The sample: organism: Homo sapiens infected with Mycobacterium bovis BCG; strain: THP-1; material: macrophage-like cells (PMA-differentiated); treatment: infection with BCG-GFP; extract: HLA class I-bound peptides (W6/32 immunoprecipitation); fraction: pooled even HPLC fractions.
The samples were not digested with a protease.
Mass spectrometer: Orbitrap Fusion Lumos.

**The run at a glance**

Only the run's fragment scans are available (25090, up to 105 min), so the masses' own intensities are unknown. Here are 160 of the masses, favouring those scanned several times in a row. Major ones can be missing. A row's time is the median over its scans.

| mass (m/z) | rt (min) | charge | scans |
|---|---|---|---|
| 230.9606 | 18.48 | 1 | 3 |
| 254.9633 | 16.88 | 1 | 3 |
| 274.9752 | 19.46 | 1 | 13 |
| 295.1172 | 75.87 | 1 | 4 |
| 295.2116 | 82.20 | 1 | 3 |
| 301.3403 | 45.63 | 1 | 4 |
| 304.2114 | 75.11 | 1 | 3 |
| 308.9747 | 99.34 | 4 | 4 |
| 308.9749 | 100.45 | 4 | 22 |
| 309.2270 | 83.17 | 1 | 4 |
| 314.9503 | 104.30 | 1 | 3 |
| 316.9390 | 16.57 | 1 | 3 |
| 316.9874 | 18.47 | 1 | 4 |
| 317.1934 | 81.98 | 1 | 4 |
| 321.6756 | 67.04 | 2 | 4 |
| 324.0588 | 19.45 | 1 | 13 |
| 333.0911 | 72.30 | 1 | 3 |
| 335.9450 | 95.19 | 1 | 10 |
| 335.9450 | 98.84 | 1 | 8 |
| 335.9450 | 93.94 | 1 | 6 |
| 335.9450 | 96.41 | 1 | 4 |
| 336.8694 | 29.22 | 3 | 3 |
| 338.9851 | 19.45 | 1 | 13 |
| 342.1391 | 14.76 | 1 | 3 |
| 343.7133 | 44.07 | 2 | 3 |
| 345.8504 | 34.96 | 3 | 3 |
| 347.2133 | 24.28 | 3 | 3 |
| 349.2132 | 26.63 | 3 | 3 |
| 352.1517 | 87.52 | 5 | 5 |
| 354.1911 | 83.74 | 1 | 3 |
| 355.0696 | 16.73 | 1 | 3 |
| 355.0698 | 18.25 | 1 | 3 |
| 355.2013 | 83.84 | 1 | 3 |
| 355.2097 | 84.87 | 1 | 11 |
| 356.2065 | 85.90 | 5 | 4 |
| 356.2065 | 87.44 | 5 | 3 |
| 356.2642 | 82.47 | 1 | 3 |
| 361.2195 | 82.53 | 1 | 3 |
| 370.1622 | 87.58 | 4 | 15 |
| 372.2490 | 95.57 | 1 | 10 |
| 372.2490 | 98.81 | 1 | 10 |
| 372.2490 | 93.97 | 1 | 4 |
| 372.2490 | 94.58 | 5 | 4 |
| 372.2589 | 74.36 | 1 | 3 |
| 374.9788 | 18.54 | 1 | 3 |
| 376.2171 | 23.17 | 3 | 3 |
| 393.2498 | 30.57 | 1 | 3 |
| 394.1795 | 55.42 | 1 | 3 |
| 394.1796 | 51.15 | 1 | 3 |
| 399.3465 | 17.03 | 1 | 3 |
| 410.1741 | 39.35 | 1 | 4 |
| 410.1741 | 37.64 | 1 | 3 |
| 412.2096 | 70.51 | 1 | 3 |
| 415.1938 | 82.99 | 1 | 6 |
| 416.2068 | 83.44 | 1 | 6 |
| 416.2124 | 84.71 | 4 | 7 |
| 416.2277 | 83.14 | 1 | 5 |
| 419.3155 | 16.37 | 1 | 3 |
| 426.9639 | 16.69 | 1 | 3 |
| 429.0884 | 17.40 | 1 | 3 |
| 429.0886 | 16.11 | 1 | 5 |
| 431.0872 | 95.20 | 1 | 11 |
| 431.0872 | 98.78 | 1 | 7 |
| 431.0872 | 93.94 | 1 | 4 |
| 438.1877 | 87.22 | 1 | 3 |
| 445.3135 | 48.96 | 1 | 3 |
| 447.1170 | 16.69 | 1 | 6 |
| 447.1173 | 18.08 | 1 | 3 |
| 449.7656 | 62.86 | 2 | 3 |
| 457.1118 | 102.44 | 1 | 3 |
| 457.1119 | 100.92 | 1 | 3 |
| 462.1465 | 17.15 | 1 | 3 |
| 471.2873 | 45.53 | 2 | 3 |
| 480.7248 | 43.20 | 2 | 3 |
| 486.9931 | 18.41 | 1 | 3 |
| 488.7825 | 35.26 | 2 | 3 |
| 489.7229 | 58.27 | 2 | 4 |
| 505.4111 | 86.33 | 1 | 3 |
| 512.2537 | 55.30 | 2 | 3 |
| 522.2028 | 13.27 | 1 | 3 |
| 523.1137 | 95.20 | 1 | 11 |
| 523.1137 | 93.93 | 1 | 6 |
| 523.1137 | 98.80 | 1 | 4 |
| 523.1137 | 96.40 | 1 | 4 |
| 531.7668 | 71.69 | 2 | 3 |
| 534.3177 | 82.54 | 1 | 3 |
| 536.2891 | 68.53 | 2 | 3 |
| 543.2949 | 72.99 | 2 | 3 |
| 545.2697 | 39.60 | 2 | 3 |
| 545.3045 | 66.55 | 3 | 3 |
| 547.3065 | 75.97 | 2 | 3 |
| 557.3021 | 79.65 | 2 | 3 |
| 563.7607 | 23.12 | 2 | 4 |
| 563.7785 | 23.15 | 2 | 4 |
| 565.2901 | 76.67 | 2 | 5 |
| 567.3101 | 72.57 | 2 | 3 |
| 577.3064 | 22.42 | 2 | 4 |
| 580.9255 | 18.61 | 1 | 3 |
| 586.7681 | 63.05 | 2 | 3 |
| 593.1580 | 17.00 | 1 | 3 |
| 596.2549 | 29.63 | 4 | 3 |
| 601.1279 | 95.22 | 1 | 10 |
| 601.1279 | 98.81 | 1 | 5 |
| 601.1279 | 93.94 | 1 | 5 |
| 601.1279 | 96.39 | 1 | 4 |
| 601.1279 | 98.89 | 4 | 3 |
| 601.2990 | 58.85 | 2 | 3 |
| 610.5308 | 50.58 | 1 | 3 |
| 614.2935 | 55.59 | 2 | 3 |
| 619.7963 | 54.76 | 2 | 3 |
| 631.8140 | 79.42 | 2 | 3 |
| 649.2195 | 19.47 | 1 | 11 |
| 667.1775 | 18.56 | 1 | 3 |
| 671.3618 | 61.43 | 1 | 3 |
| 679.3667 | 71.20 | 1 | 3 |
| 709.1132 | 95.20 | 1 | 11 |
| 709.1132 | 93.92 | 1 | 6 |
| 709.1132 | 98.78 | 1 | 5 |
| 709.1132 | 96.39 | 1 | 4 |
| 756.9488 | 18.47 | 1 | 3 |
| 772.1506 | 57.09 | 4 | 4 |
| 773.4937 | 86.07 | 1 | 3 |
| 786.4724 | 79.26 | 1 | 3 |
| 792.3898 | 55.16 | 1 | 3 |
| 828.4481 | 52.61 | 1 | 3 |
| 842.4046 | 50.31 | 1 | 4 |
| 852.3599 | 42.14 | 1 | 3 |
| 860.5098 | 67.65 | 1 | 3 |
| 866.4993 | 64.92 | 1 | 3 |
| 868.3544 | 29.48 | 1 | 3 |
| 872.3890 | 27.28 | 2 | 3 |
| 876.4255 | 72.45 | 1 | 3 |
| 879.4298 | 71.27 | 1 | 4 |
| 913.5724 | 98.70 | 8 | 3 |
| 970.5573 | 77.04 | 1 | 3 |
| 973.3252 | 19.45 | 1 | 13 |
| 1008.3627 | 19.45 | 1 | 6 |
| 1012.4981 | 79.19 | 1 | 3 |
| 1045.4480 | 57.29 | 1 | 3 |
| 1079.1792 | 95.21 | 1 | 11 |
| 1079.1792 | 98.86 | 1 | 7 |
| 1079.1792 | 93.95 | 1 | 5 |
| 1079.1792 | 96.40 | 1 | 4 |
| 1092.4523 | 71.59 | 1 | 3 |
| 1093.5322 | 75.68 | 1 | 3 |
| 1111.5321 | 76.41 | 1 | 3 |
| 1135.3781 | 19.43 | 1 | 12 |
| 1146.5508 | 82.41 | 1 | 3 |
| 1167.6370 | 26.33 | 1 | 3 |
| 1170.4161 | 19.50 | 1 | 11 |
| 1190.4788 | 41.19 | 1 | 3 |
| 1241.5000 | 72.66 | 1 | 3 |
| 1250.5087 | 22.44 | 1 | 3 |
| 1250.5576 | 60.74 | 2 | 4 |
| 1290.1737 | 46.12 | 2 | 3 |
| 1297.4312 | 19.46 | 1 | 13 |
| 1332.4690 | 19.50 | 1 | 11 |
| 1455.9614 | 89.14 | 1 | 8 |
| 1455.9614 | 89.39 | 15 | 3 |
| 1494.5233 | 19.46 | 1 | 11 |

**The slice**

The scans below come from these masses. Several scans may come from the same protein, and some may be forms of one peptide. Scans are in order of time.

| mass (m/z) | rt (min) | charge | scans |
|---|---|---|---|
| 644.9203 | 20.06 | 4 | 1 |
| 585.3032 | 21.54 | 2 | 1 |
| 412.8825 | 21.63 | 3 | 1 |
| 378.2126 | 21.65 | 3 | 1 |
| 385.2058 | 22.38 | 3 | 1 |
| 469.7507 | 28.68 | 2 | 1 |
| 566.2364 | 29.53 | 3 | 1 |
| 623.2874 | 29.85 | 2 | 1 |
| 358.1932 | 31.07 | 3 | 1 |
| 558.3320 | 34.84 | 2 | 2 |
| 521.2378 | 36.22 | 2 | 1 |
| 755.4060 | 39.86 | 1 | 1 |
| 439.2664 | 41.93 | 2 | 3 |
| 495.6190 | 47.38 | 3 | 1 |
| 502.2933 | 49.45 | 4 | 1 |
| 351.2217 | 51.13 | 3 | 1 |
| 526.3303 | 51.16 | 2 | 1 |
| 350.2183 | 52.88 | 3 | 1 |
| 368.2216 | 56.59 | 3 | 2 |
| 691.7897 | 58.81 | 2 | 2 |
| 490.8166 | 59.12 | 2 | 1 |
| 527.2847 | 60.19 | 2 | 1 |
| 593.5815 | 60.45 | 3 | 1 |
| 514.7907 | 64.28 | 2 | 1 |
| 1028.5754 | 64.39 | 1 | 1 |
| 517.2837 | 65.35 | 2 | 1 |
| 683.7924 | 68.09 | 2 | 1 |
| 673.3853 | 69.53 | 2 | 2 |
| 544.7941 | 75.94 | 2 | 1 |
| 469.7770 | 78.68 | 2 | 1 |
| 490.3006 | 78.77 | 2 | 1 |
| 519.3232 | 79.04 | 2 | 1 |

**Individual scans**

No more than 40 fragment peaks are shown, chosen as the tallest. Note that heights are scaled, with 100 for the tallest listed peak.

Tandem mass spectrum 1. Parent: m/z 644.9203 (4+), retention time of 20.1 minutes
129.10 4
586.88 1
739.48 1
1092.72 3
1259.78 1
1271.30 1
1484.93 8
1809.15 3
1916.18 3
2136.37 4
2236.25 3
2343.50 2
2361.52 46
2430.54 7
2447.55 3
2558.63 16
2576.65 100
Top hit: SKPKKAKPVKPKAKSSAKRAGKKK (confidence 90%)
Source protein: Histone H1.0 (H1-0, P07305, Homo sapiens)
Peak assignments: 129.10 = y1-H2O, 586.88 = b11-NH3 2+, 1092.72 = b10, 1259.78 = y12, 1484.93 = y14, 1809.15 = y17, 2136.37 = y20, 2343.50 = y22-H2O, 2361.52 = y22, 2430.54 = b23, 2576.65 = p

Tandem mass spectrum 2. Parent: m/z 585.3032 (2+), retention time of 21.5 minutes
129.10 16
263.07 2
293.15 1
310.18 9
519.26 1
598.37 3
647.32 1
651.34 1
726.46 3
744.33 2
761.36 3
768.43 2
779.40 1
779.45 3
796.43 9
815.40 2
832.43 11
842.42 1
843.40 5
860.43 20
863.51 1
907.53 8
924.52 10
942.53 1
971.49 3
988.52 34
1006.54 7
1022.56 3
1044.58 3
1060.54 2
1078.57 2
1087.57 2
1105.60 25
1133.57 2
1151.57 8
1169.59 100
Top hit: M(+15.99)DKKQNVKY (confidence 99%)
Source protein: F-box only protein 42 (FBXO42, Q6P3S6, Homo sapiens)
Peak assignments: 263.07 = b2, 293.15 = y2-NH3, 310.18 = y2, 519.26 = b4, 647.32 = b5, 651.34 = y5, 744.33 = b6-NH3, 761.36 = b6, 796.43 = b7-CH4SO, 832.43 = a7, 842.42 = b7-H2O, 843.40 = b7-NH3, 860.43 = b7, 907.53 = y7, 924.52 = b8-CH4SO, 971.49 = b8-NH3, 988.52 = b8, 1022.56 = y8, 1169.59 = p

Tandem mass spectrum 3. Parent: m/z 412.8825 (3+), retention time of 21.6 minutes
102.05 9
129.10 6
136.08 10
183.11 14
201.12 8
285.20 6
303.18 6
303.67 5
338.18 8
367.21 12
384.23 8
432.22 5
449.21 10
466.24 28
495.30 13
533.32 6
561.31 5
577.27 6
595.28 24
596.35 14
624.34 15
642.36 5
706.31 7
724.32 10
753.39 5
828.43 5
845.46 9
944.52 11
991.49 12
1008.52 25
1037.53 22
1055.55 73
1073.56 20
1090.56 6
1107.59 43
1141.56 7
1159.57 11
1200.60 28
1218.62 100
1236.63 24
Top hit: EVRKEEQRY (confidence 99%)
Source protein: Something about silencing protein 10 (UTP3, Q9NQZ2, Homo sapiens)
Peak assignments: 102.05 = a1, 136.08 = imm. Y, 201.12 = a2, 285.20 = int(RK), 338.18 = y2, 367.21 = b3-H2O, 449.21 = y3-NH3, 466.24 = y3, 495.30 = b4-H2O, 577.27 = y4-H2O, 595.28 = y4, 624.34 = b5-H2O, 642.36 = b5, 706.31 = y5-H2O, 724.32 = y5, 753.39 = b6-H2O, 991.49 = y7-NH3, 1008.52 = y7, 1055.55 = b8, 1090.56 = y8-NH3, 1107.59 = y8, 1236.63 = p

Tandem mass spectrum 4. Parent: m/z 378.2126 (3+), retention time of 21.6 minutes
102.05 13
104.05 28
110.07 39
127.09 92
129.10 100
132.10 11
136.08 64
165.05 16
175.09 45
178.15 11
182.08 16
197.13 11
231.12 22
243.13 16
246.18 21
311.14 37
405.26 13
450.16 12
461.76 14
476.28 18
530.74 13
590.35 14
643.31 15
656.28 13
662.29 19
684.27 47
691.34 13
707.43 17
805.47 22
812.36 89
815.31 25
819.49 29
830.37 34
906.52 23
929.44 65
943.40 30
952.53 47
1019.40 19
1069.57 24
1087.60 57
Top hit: RPRPTKTNY (confidence 60%)
Source protein: Zinc finger CCCH domain-containing protein 7A (ZC3H7A, Q8IWR0, Homo sapiens), if the peptide is right
Peak assignments: 136.08 = imm. Y, 182.08 = y1, 476.28 = b8 2+, 590.35 = b5-H2O, 819.49 = b7-H2O

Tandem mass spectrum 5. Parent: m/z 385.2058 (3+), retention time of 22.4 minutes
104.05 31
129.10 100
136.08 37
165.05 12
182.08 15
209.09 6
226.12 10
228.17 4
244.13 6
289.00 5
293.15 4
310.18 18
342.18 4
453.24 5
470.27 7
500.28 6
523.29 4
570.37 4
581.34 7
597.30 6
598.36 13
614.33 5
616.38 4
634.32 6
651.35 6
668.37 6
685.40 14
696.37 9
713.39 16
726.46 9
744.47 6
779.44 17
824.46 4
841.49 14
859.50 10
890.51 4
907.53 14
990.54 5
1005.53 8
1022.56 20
Against scan 2, this peptide measures about 16.00 Da lighter. Recurring here: scan 2's y2, y5, y7 and y8.
Top hit: MDKKQNVKY (confidence 99%)
Source protein: F-box only protein 42 (FBXO42, Q6P3S6, Homo sapiens)
Peak assignments: 104.05 = imm. M, 136.08 = imm. Y, 182.08 = y1, 293.15 = y2-NH3, 310.18 = y2, 342.18 = int(QNV), 470.27 = int(KQNV), 500.28 = int(DKKQ), 523.29 = y4, 634.32 = y5-NH3, 651.35 = y5, 779.44 = y6, 890.51 = y7-NH3, 907.53 = y7, 1005.53 = y8-NH3, 1022.56 = y8

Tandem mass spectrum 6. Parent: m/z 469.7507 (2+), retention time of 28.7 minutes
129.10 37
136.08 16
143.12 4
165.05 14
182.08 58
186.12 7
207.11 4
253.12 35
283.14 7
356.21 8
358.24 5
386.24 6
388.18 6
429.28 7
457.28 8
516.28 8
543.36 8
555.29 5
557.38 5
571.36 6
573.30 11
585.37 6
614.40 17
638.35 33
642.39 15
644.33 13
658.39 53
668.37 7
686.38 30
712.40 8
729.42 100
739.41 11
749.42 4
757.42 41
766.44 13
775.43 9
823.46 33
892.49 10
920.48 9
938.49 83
Top hit: DGKSKGIAY (confidence 99%)
Source protein: Nucleolin (NCL, P19338, Homo sapiens)
Peak assignments: 136.08 = imm. Y, 182.08 = y1, 186.12 = int(GK), 253.12 = y2, 283.14 = b3-H2O, 386.24 = int(SKGI), 388.18 = b4, 516.28 = b5, 555.29 = b6-H2O, 573.30 = b6, 638.35 = y6, 658.39 = a7, 668.37 = b7-H2O, 686.38 = b7, 729.42 = a8, 739.41 = b8-H2O, 749.42 = y7-NH3, 757.42 = b8, 766.44 = y7, 823.46 = y8, 938.49 = p

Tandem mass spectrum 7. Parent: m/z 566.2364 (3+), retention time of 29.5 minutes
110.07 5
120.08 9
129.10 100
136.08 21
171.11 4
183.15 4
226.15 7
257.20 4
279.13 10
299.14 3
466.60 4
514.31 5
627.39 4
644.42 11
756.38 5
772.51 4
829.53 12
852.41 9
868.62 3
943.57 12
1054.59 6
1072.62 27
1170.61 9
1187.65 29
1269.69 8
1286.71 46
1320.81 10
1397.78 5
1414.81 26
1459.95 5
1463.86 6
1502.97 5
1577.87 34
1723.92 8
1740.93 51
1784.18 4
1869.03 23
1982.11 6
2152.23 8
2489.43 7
Top hit: no confident match

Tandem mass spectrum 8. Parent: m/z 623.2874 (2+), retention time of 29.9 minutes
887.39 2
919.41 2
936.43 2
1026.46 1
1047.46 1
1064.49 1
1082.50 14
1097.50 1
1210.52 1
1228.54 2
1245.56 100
Top hit: MARYEREQY (confidence 90%)
Source protein: RNA-binding protein 4B (RBM4B, Q9BQ04, Homo sapiens) (or a close relative)
Peak assignments: 887.39 = y6, 919.41 = b7-NH3, 936.43 = b7, 1026.46 = y7-NH3, 1047.46 = b8-NH3, 1064.49 = b8, 1097.50 = y8-NH3, 1245.56 = p

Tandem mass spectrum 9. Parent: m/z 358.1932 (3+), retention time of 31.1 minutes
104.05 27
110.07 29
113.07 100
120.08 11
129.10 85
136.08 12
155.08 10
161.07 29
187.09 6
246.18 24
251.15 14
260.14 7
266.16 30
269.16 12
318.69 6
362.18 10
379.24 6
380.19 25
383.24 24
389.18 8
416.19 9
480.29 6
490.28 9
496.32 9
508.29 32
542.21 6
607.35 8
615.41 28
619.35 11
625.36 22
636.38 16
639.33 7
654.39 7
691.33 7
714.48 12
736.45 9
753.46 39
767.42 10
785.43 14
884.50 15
Top hit: GMMKELHKV (confidence 99%)
Source protein: Probable E3 ubiquitin-protein ligase HERC6 (HERC6, Q8IVU3, Homo sapiens)
Peak assignments: 104.05 = imm. M, 110.07 = imm. H, 161.07 = a2, 246.18 = y2, 362.18 = int(ELH-H2O), 379.24 = int(LHK), 380.19 = int(ELH), 383.24 = y3, 389.18 = int(MKE), 496.32 = y4, 508.29 = int(KELH), 607.35 = y5-H2O, 625.36 = y5, 753.46 = y6, 884.50 = y7

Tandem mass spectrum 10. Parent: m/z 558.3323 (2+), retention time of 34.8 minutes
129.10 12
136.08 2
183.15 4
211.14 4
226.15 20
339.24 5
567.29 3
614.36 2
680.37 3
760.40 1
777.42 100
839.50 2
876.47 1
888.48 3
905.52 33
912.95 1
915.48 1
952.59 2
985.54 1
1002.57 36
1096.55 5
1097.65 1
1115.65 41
Top hit: IPKPITQRY (confidence 99%)
Source protein: Neuron navigator 3 (NAV3, Q8IVL0, Homo sapiens)
Peak assignments: 136.08 = imm. Y, 183.15 = a2, 211.14 = b2, 226.15 = int(PK), 339.24 = b3, 567.29 = y4, 680.37 = y5, 760.40 = y6-NH3, 777.42 = y6, 905.52 = y7, 985.54 = y8-NH3, 1002.57 = y8, 1115.65 = p

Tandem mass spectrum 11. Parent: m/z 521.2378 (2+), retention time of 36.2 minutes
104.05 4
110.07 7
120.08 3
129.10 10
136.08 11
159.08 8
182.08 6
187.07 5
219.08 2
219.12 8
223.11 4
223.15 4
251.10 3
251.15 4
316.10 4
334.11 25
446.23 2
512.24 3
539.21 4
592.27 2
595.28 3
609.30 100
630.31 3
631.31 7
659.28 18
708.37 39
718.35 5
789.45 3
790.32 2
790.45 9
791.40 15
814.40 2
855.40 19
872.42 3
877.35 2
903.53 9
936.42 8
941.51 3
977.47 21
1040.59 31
Top hit: DAM(+15.99)VPRSSY (confidence 99%)
Source protein: Ankycorbin (RAI14, Q9P0K7, Homo sapiens)
Peak assignments: 104.05 = imm. M, 136.08 = imm. Y, 159.08 = a2, 182.08 = y1, 187.07 = b2, 219.08 = int(AM(+15.99)), 251.10 = y2-H2O, 316.10 = b3-H2O, 334.11 = b3, 512.24 = y4, 592.27 = y5-NH3, 609.30 = y5, 708.37 = y6, 791.40 = y7-CH4SO, 855.40 = y7

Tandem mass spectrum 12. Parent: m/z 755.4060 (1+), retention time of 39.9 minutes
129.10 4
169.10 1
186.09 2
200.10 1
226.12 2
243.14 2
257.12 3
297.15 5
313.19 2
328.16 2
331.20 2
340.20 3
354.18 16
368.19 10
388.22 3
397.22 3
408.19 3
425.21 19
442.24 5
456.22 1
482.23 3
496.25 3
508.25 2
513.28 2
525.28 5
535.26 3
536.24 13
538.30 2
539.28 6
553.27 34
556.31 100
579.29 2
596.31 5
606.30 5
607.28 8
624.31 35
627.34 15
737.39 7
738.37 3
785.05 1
Top hit: AGAPAGQAL (confidence 99%)
Source protein: X-box-binding protein 1 (XBP1, P17861, Homo sapiens)
Peak assignments: 169.10 = int(AP), 186.09 = int(GQ), 200.10 = b3, 226.12 = int(GAP), 257.12 = int(AGQ), 297.15 = b4, 313.19 = y3-H2O, 328.16 = int(AGQA), 331.20 = y3, 340.20 = a5, 354.18 = int(PAGQ), 368.19 = b5, 388.22 = y4, 397.22 = a6, 425.21 = b6, 525.28 = a7, 535.26 = b7-H2O, 536.24 = b7-NH3, 539.28 = y6-NH3, 553.27 = b7, 556.31 = y6, 596.31 = a8, 606.30 = b8-H2O, 607.28 = b8-NH3, 624.31 = b8, 627.34 = y7, 737.39 = p-H2O, 738.37 = p-NH3

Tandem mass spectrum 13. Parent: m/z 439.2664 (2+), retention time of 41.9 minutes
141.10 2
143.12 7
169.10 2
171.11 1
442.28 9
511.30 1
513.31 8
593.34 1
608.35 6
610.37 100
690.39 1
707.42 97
Top hit: GIPPAPRGI (confidence 65%); or VAPPARVAP (confidence 35%)
Source protein: Chaperone protein DnaK (dnaK, B3VHV1, Mycobacterium tuberculosis), if the peptide is right
Peak assignments (top candidate): 141.10 = int(PA-CO), 143.12 = a2, 169.10 = int(PA), 171.11 = b2, 442.28 = y4, 513.31 = y5, 593.34 = y6-NH3, 610.37 = y6, 690.39 = y7-NH3, 707.42 = y7

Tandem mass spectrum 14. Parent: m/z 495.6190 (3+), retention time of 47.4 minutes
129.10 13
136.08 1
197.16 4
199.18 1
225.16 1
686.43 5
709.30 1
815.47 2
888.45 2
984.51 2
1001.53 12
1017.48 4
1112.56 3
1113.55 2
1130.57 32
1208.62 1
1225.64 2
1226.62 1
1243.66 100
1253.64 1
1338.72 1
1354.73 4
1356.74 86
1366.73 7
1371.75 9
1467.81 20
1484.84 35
Top hit: KLLEGEEERLRL (confidence 99%)
Source protein: Prelamin-A/C (LMNA, P02545, Homo sapiens)
Peak assignments: 225.16 = b2-NH3, 686.43 = y5, 815.47 = y6, 984.51 = y8-NH3, 1001.53 = y8, 1112.56 = y9-H2O, 1113.55 = y9-NH3, 1130.57 = y9, 1225.64 = y10-H2O, 1226.62 = y10-NH3, 1243.66 = y10, 1338.72 = y11-H2O, 1356.74 = y11, 1484.84 = p

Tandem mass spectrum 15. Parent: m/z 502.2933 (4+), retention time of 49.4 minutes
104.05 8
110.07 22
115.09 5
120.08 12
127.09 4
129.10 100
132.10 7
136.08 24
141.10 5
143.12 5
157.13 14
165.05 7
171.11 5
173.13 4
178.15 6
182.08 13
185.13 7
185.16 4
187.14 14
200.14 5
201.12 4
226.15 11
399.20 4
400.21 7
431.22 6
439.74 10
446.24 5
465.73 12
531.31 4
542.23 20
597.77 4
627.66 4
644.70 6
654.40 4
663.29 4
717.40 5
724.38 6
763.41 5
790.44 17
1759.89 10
Top hit: unknown

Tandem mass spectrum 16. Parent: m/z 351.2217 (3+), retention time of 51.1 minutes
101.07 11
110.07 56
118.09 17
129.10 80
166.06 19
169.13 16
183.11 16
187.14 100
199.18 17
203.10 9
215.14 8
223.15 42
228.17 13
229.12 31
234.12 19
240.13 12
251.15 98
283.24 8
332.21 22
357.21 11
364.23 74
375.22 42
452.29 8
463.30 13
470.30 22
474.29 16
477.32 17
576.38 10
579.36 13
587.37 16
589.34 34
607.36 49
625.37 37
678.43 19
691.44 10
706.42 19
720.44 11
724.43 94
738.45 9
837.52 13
Top hit: TLLHLVKEV (confidence 99%)
Source protein: Protein DOP1B (DOP1B, Q9Y3R5, Homo sapiens)
Peak assignments: 110.07 = imm. H, 118.09 = y1, 187.14 = a2, 215.14 = b2, 229.12 = y2-H2O, 357.21 = y3-H2O, 364.23 = int(LLH), 375.22 = y3, 463.30 = int(LHLV), 470.30 = int(LVKE), 474.29 = y4, 477.32 = int(LLHL), 587.37 = y5, 706.42 = y6-H2O, 724.43 = y6, 837.52 = y7

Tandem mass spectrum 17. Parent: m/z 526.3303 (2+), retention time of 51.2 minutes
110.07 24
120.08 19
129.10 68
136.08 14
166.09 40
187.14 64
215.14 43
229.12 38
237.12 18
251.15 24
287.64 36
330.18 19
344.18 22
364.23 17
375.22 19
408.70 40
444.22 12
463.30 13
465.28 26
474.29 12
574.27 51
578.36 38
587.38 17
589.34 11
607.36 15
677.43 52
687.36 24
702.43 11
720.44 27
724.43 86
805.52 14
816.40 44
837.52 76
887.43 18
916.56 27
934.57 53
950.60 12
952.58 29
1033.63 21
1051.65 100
The same neutral mass as scan 16, at another charge and at about the same time. The peaks in common include scan 16's b2, y3, y4, y5, y6 and y7.
Top hit: TLLHLVKEV (confidence 99%)
Source protein: Protein DOP1B (DOP1B, Q9Y3R5, Homo sapiens)
Peak assignments: 110.07 = imm. H, 187.14 = a2, 215.14 = b2, 229.12 = y2-H2O, 251.15 = int(LH), 364.23 = int(LLH), 375.22 = y3, 463.30 = int(LHLV), 465.28 = b4, 474.29 = y4, 578.36 = b5, 587.38 = y5, 677.43 = b6, 724.43 = y6, 805.52 = b7, 837.52 = y7, 916.56 = b8-H2O, 934.57 = b8, 950.60 = y8, 1051.65 = p

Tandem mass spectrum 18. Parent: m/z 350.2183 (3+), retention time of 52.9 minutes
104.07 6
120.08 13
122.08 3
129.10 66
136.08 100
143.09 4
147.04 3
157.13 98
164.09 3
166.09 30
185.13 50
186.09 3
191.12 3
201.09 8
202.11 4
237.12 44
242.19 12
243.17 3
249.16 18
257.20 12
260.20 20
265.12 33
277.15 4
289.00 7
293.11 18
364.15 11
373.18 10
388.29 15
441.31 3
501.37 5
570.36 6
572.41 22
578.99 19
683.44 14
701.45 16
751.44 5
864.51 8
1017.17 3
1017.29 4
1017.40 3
Top hit: ALYEALKKL (confidence 99%)
Source protein: Apolipoprotein L3 (APOL3, O95236, Homo sapiens)
Peak assignments: 136.08 = imm. Y, 157.13 = a2, 185.13 = b2, 201.09 = int(EA), 242.19 = y2-H2O, 243.17 = y2-NH3, 249.16 = int(LY-CO), 257.20 = int(KK), 260.20 = y2, 265.12 = int(YE-CO), 277.15 = int(LY), 293.11 = int(YE), 364.15 = int(YEA), 388.29 = y3, 441.31 = int(ALKK), 501.37 = y4, 572.41 = y5, 683.44 = y6-H2O, 701.45 = y6, 864.51 = y7

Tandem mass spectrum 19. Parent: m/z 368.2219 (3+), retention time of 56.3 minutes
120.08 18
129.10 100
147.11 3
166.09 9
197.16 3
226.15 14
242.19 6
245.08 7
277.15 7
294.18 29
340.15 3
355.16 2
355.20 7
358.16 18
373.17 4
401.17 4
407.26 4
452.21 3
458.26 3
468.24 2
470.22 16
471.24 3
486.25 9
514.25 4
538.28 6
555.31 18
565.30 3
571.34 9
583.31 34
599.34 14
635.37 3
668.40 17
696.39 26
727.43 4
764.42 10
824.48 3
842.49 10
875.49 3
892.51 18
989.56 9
Top hit: LPKEDLIKF (confidence 99%)
Source protein: GRIP and coiled-coil domain-containing protein 2 (GCC2, Q8IWJ2, Homo sapiens)
Peak assignments: 120.08 = imm. F, 166.09 = y1, 277.15 = y2-NH3, 294.18 = y2, 340.15 = int(EDL-H2O), 355.16 = int(KED-H2O), 355.20 = int(PKE), 358.16 = int(EDL), 373.17 = int(KED), 407.26 = y3, 470.22 = int(PKED), 471.24 = int(EDLI), 486.25 = int(KEDL), 555.31 = a5, 565.30 = b5-H2O, 583.31 = b5, 635.37 = y5, 668.40 = a6, 696.39 = b6, 764.42 = y6, 875.49 = y7-NH3, 892.51 = y7, 989.56 = y8

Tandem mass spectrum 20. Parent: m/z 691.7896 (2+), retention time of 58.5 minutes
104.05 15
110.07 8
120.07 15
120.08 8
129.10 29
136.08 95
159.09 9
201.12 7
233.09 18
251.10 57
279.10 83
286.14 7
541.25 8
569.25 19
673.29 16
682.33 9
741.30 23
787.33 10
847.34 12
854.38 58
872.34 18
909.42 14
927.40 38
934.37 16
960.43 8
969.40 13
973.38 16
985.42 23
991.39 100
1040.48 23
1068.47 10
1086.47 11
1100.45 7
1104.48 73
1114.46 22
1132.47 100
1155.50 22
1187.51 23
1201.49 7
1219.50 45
Top hit: YDLGM(+15.99)NHLGDMT (confidence 99%)
Source protein: Cathepsin S (CTSS, P25774, Homo sapiens)
Peak assignments: 104.05 = imm. M, 110.07 = imm. H, 120.07 = y1, 136.08 = imm. Y, 233.09 = y2-H2O, 251.10 = y2, 279.10 = b2, 286.14 = int(DLG), 673.29 = y6, 787.33 = y7, 847.34 = b7, 927.40 = y9-CH4SO, 934.37 = y8, 960.43 = b8, 973.38 = y9-H2O, 991.39 = y9, 1040.48 = y10-CH4SO, 1068.47 = b10-CH4SO, 1086.47 = y10-H2O, 1104.48 = y10, 1114.46 = b10-H2O, 1132.47 = b10, 1155.50 = y11-CH4SO, 1201.49 = y11-H2O, 1219.50 = y11

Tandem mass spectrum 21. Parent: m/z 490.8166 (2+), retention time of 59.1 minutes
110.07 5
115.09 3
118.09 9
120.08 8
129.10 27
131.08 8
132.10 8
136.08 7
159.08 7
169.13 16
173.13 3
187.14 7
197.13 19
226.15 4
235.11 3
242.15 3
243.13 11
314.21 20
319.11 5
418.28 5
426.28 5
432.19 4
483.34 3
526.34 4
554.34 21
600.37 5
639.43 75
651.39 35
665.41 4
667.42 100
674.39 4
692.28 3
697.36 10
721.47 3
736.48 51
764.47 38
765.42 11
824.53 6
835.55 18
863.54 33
Top hit: GVLRQIPVV (confidence 95%)
Source protein: Pyridoxal-dependent decarboxylase domain-containing protein 1 (PDXDC1, Q6P996, Homo sapiens)
Peak assignments: 118.09 = y1, 129.10 = a2, 169.13 = int(PV-CO), 197.13 = int(PV), 242.15 = int(QI), 314.21 = y3, 426.28 = b4, 526.34 = a5, 554.34 = b5, 639.43 = a6, 667.42 = b6, 736.48 = a7, 764.47 = b7, 824.53 = y7, 835.55 = a8, 863.54 = b8

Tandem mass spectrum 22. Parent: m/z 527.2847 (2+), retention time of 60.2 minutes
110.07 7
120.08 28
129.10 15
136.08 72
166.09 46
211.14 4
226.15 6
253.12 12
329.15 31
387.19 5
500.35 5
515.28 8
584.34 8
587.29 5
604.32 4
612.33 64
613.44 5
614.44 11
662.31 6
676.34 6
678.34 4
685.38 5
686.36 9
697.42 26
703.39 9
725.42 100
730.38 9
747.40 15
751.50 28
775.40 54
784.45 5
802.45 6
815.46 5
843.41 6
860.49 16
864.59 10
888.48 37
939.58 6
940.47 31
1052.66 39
Top hit: IPKSDALYF (confidence 99%)
Source protein: Nuclear factor erythroid 2-related factor 2 (NFE2L2, Q16236, Homo sapiens)
Peak assignments: 120.08 = imm. F, 136.08 = imm. Y, 166.09 = y1, 211.14 = b2, 226.15 = int(PK), 329.15 = y2, 387.19 = int(SDAL), 584.34 = a6, 612.33 = b6, 697.42 = a7, 725.42 = b7, 843.41 = y7, 860.49 = a8, 888.48 = b8, 940.47 = y8

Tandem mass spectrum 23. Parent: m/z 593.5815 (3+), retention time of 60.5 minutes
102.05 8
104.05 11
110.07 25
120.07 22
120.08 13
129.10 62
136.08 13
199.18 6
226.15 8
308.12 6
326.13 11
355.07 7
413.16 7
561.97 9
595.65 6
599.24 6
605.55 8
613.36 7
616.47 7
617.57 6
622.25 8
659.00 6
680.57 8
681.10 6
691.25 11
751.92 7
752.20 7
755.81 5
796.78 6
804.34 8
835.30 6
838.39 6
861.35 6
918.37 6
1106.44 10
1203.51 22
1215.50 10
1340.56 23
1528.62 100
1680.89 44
Top hit: GMHSYDLGMNHLGDMT (confidence 99%)
Source protein: Cathepsin S (CTSS, P25774, Homo sapiens)
Peak assignments: 102.05 = y1-H2O, 104.05 = imm. M, 110.07 = imm. H, 120.07 = y1, 136.08 = imm. Y, 308.12 = b3-H2O, 326.13 = b3, 413.16 = b4, 622.25 = b11 2+, 691.25 = b6, 755.81 = b14-H2O 2+, 804.34 = b7, 861.35 = b8, 918.37 = y8, 1106.44 = b10, 1203.51 = y11, 1528.62 = b14

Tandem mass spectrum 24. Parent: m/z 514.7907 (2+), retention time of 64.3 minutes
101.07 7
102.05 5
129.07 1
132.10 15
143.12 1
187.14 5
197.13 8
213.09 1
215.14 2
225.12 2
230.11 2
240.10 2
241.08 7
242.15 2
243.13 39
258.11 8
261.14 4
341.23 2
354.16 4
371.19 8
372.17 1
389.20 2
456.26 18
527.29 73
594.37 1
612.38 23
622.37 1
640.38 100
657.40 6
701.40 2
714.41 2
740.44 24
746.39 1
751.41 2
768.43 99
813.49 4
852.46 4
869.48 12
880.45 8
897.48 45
Top hit: RLADALQEL (confidence 99%)
Source protein: Prelamin-A/C (LMNA, P02545, Homo sapiens)
Peak assignments: 101.07 = imm. Q, 102.05 = imm. E, 132.10 = y1, 230.11 = int(QE-CO), 240.10 = int(QE-H2O), 242.15 = int(LQ), 243.13 = y2-H2O, 258.11 = int(QE), 261.14 = y2, 341.23 = b3, 371.19 = y3-H2O, 372.17 = y3-NH3, 389.20 = y3, 456.26 = b4, 527.29 = b5, 612.38 = a6, 622.37 = b6-H2O, 640.38 = b6, 740.44 = a7, 751.41 = b7-NH3, 768.43 = b7, 869.48 = a8, 880.45 = b8-NH3, 897.48 = b8

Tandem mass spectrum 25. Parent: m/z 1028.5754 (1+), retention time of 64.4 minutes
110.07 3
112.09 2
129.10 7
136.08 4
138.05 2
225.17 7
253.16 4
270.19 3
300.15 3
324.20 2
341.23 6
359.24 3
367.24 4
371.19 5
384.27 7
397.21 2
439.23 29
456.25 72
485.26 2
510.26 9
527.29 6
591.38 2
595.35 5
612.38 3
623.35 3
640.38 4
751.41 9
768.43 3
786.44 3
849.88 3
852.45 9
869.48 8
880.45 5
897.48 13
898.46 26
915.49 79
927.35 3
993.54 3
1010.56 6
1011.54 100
Same neutral mass as scan 24, in a different charge state and at about the same time. The peaks in common include scan 24's b3, b4, b5, b6, b7 and b8.
Top hit: RLADALQEL (confidence 98%)
Source protein: Prelamin-A/C (LMNA, P02545, Homo sapiens)
Peak assignments: 112.09 = imm. R-NH3, 270.19 = b2, 300.15 = int(LAD), 341.23 = b3, 371.19 = y3-H2O, 439.23 = b4-NH3, 456.25 = b4, 485.26 = y4-NH3, 510.26 = b5-NH3, 527.29 = b5, 612.38 = a6, 623.35 = b6-NH3, 640.38 = b6, 751.41 = b7-NH3, 768.43 = b7, 869.48 = a8, 880.45 = b8-NH3, 897.48 = b8, 1010.56 = p-H2O, 1011.54 = p-NH3

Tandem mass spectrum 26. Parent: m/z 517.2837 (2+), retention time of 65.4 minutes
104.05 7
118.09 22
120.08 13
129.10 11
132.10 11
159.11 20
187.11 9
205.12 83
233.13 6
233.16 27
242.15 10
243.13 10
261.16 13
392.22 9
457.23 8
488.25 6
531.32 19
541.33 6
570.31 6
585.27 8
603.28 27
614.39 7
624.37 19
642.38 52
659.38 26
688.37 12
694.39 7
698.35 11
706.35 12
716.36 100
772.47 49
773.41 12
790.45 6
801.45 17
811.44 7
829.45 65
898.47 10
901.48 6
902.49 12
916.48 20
Top hit: KMVEDLISV (confidence 99%)
Source protein: HEAT repeat-containing protein 1 (HEATR1, Q9H583, Homo sapiens)
Peak assignments: 104.05 = imm. M, 118.09 = y1, 187.11 = y2-H2O, 205.12 = y2, 457.23 = int(VEDL), 488.25 = b4, 585.27 = b5-H2O, 603.28 = b5, 688.37 = a6, 698.35 = b6-H2O, 716.36 = b6, 801.45 = a7, 811.44 = b7-H2O, 829.45 = b7, 898.47 = b8-H2O, 916.48 = b8

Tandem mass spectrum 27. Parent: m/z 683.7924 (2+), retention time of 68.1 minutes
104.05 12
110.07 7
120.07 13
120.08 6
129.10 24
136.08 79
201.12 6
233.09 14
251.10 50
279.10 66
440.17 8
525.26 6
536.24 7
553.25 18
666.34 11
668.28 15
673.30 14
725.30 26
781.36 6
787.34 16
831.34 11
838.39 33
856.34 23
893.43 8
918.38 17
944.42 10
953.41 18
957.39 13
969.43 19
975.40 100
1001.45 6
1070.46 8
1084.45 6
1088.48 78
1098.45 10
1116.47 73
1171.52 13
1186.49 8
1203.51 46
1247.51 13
Compared with scan 20, the neutral mass is about 15.99 Da lighter. Shared peaks include that scan's b2, y1, y2, y6 and y7. Moved by the same mass: scan 20's b7 to 831.34, b8 to 944.42, b10 to 1116.47, y8 to 918.38, y9 to 975.40.
Top hit: YDLGMNHLGDMT (confidence 99%)
Source protein: Cathepsin S (CTSS, P25774, Homo sapiens)
Peak assignments: 104.05 = imm. M, 110.07 = imm. H, 120.07 = y1, 136.08 = imm. Y, 251.10 = y2, 279.10 = b2, 440.17 = int(GMNH), 536.24 = y5, 673.30 = y6, 787.34 = y7, 831.34 = b7, 918.38 = y8, 944.42 = b8, 957.39 = y9-H2O, 975.40 = y9, 1001.45 = b9, 1088.48 = y10, 1116.47 = b10, 1186.49 = y11-NH3, 1203.51 = y11, 1247.51 = b11

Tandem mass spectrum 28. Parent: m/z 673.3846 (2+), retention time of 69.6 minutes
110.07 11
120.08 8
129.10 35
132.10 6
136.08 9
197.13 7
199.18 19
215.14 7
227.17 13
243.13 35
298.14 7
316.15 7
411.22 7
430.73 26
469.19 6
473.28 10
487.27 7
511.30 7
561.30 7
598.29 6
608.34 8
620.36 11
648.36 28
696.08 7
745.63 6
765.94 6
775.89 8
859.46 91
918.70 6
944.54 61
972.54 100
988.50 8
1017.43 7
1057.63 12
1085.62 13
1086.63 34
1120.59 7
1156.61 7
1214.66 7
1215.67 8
Top hit: LLFHHPNILEL (confidence 98%)
Source protein: Interleukin-1 receptor-associated kinase 3 (IRAK3, Q9Y616, Homo sapiens)
Peak assignments: 110.07 = imm. H, 120.08 = imm. F, 132.10 = y1, 199.18 = a2, 227.17 = b2, 243.13 = y2-H2O, 511.30 = b4, 620.36 = a5, 648.36 = b5, 859.46 = b7, 944.54 = a8, 972.54 = b8, 1057.63 = a9, 1085.62 = b9, 1214.66 = b10, 1215.67 = b10 isotope

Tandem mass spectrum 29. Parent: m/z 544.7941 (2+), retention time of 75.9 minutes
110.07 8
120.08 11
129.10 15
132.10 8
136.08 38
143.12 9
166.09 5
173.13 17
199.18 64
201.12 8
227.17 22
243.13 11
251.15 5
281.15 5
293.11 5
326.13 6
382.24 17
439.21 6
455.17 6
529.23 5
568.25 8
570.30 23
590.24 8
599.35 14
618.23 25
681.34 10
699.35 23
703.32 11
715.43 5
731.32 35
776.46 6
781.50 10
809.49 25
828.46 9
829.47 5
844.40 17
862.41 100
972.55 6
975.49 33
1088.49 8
Top hit: LLYEGMHLL (confidence 99%)
Source protein: GPI ethanolamine phosphate transferase 2, catalytic subunit (PIGG, Q5H8A4, Homo sapiens)
Peak assignments: 110.07 = imm. H, 132.10 = y1, 136.08 = imm. Y, 199.18 = a2, 227.17 = b2, 251.15 = int(HL), 293.11 = int(YE), 326.13 = int(GMH), 382.24 = y3, 439.21 = int(GMHL), 455.17 = int(EGMH), 570.30 = y5, 681.34 = y6-H2O, 699.35 = y6, 844.40 = b7, 862.41 = y7, 975.49 = y8

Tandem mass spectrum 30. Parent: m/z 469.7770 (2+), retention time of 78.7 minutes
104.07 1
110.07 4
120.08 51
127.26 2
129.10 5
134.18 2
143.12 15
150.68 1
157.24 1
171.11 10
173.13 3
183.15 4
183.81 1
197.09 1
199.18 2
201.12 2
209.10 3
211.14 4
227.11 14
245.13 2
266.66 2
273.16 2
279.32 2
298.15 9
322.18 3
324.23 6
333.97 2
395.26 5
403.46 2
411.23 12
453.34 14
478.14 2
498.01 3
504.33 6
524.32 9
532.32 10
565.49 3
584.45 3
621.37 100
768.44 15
Top hit: GLFPLLAHA (confidence 99%)
Source protein: Protein DOP1B (DOP1B, Q9Y3R5, Homo sapiens)
Peak assignments: 110.07 = imm. H, 120.08 = imm. F, 143.12 = a2, 171.11 = b2, 183.15 = int(PL-CO), 209.10 = y2-H2O, 211.14 = int(PL), 227.11 = y2, 245.13 = int(FP), 298.15 = y3, 322.18 = int(LAH), 324.23 = int(PLL), 395.26 = int(PLLA), 411.23 = y4, 524.32 = y5, 532.32 = int(PLLAH), 621.37 = y6, 768.44 = y7

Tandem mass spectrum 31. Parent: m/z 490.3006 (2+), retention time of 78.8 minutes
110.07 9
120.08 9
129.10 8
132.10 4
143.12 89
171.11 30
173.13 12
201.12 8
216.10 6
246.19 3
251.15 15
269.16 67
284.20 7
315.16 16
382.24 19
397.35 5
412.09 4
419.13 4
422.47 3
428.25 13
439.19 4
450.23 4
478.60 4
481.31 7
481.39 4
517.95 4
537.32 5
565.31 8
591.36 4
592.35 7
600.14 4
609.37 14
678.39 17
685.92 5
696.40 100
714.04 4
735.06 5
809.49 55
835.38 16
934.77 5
Top hit: GILSQVIHL (confidence 99%)
Source protein: HEAT repeat-containing protein 1 (HEATR1, Q9H583, Homo sapiens)
Peak assignments: 110.07 = imm. H, 132.10 = y1, 143.12 = a2, 171.11 = b2, 173.13 = int(LS-CO), 201.12 = int(LS), 216.10 = int(SQ), 251.15 = y2-H2O, 269.16 = y2, 284.20 = b3, 315.16 = int(SQV), 382.24 = y3, 428.25 = int(LSQV), 481.31 = y4, 592.35 = y5-NH3, 609.37 = y5, 678.39 = y6-H2O, 696.40 = y6, 809.49 = y7

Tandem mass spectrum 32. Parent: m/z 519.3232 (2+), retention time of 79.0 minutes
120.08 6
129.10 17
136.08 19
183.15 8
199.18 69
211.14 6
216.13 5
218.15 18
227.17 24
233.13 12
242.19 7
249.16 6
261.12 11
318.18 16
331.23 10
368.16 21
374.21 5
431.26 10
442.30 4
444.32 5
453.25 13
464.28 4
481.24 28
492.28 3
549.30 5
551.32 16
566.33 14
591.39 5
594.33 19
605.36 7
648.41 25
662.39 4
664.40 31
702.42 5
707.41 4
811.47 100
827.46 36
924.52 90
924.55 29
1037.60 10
Top hit: LLYGFLIKA (confidence 99%)
Source protein: Nicastrin (NCSTN, Q92542, Homo sapiens)
Peak assignments: 120.08 = imm. F, 136.08 = imm. Y, 199.18 = a2, 218.15 = y2, 227.17 = b2, 242.19 = int(IK), 318.18 = int(GFL), 331.23 = y3, 368.16 = int(YGF), 431.26 = int(GFLI), 444.32 = y4, 481.24 = int(LYGF), 566.33 = a5, 591.39 = y5, 594.33 = b5, 648.41 = y6, 707.41 = b6, 811.47 = y7, 924.55 = y8
Probable co-eluting peptide: LPYLSKLGF/2 at m/z 519.30, with 211.14 = b2, 374.21 = b3, 464.28 = y4, 551.32 = y5, 664.40 = y6, 702.42 = b6, 827.46 = y7, 924.52 = y8

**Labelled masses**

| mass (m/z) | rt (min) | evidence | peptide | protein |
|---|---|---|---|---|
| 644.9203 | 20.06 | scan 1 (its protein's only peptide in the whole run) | SKPKKAKPVKPKAKSSAKRAGKKK | H1-0 (rests on one peptide) |
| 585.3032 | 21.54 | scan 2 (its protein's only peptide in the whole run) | M(+15.99)DKKQNVKY | FBXO42 (rests on one peptide) |
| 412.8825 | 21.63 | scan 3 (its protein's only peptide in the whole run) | EVRKEEQRY | UTP3 (rests on one peptide) |
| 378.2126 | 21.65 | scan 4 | RPRPTKTNY (uncertain) | ZC3H7A, if the peptide is right |
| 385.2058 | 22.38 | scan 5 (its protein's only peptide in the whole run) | MDKKQNVKY | FBXO42 (rests on one peptide) |
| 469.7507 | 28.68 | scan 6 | DGKSKGIAY | NCL |
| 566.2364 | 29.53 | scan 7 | not assigned | - |
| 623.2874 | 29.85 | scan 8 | MARYEREQY | RBM4B (or a close relative) |
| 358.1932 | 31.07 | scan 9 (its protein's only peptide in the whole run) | GMMKELHKV | HERC6 (rests on one peptide) |
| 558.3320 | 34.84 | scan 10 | IPKPITQRY | NAV3 |
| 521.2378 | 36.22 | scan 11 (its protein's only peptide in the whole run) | DAM(+15.99)VPRSSY | RAI14 (rests on one peptide) |
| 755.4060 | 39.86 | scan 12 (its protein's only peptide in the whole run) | AGAPAGQAL | XBP1 (rests on one peptide) |
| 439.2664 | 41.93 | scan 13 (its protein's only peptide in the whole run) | GIPPAPRGI (uncertain) | dnaK, if the peptide is right (rests on one peptide) |
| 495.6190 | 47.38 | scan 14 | KLLEGEEERLRL | LMNA |
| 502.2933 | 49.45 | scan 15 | not assigned | - |
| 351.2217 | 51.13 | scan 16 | TLLHLVKEV | DOP1B |
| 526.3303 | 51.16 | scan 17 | TLLHLVKEV | DOP1B |
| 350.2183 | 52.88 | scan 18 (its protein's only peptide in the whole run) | ALYEALKKL | APOL3 (rests on one peptide) |
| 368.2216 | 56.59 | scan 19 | LPKEDLIKF | GCC2 |
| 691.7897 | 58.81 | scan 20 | YDLGM(+15.99)NHLGDMT | CTSS |
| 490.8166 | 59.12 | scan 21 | GVLRQIPVV | PDXDC1 |
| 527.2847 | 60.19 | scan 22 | IPKSDALYF | NFE2L2 |
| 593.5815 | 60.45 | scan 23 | GMHSYDLGMNHLGDMT | CTSS |
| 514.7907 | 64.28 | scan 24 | RLADALQEL | LMNA |
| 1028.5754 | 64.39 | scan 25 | RLADALQEL | LMNA |
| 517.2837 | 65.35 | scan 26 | KMVEDLISV | HEATR1 |
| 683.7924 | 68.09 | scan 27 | YDLGMNHLGDMT | CTSS |
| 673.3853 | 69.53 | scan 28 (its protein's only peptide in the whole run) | LLFHHPNILEL | IRAK3 (rests on one peptide) |
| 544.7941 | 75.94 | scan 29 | LLYEGMHLL | PIGG |
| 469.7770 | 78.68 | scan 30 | GLFPLLAHA | DOP1B |
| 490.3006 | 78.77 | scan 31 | GILSQVIHL | HEATR1 |
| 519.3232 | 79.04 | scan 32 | LLYGFLIKA | NCSTN |

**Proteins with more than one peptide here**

- Scans 14, 24 and 25: 2 peptides of Prelamin-A/C (LMNA, P02545, Homo sapiens). These scans cover residues 240-248 and 378-389 of its 664 residues.
- Scans 16, 17 and 30: 2 peptides of Protein DOP1B (DOP1B, Q9Y3R5, Homo sapiens). These scans cover residues 109-117 and 1733-1741 of its 2298 residues.
- Scans 20, 23 and 27: 2 peptides of Cathepsin S (CTSS, P25774, Homo sapiens). These scans cover residues 69-84 of its 331 residues.
- Scans 26 and 31: 2 peptides of HEAT repeat-containing protein 1 (HEATR1, Q9H583, Homo sapiens). These scans cover residues 682-690 and 1781-1789 of its 2144 residues.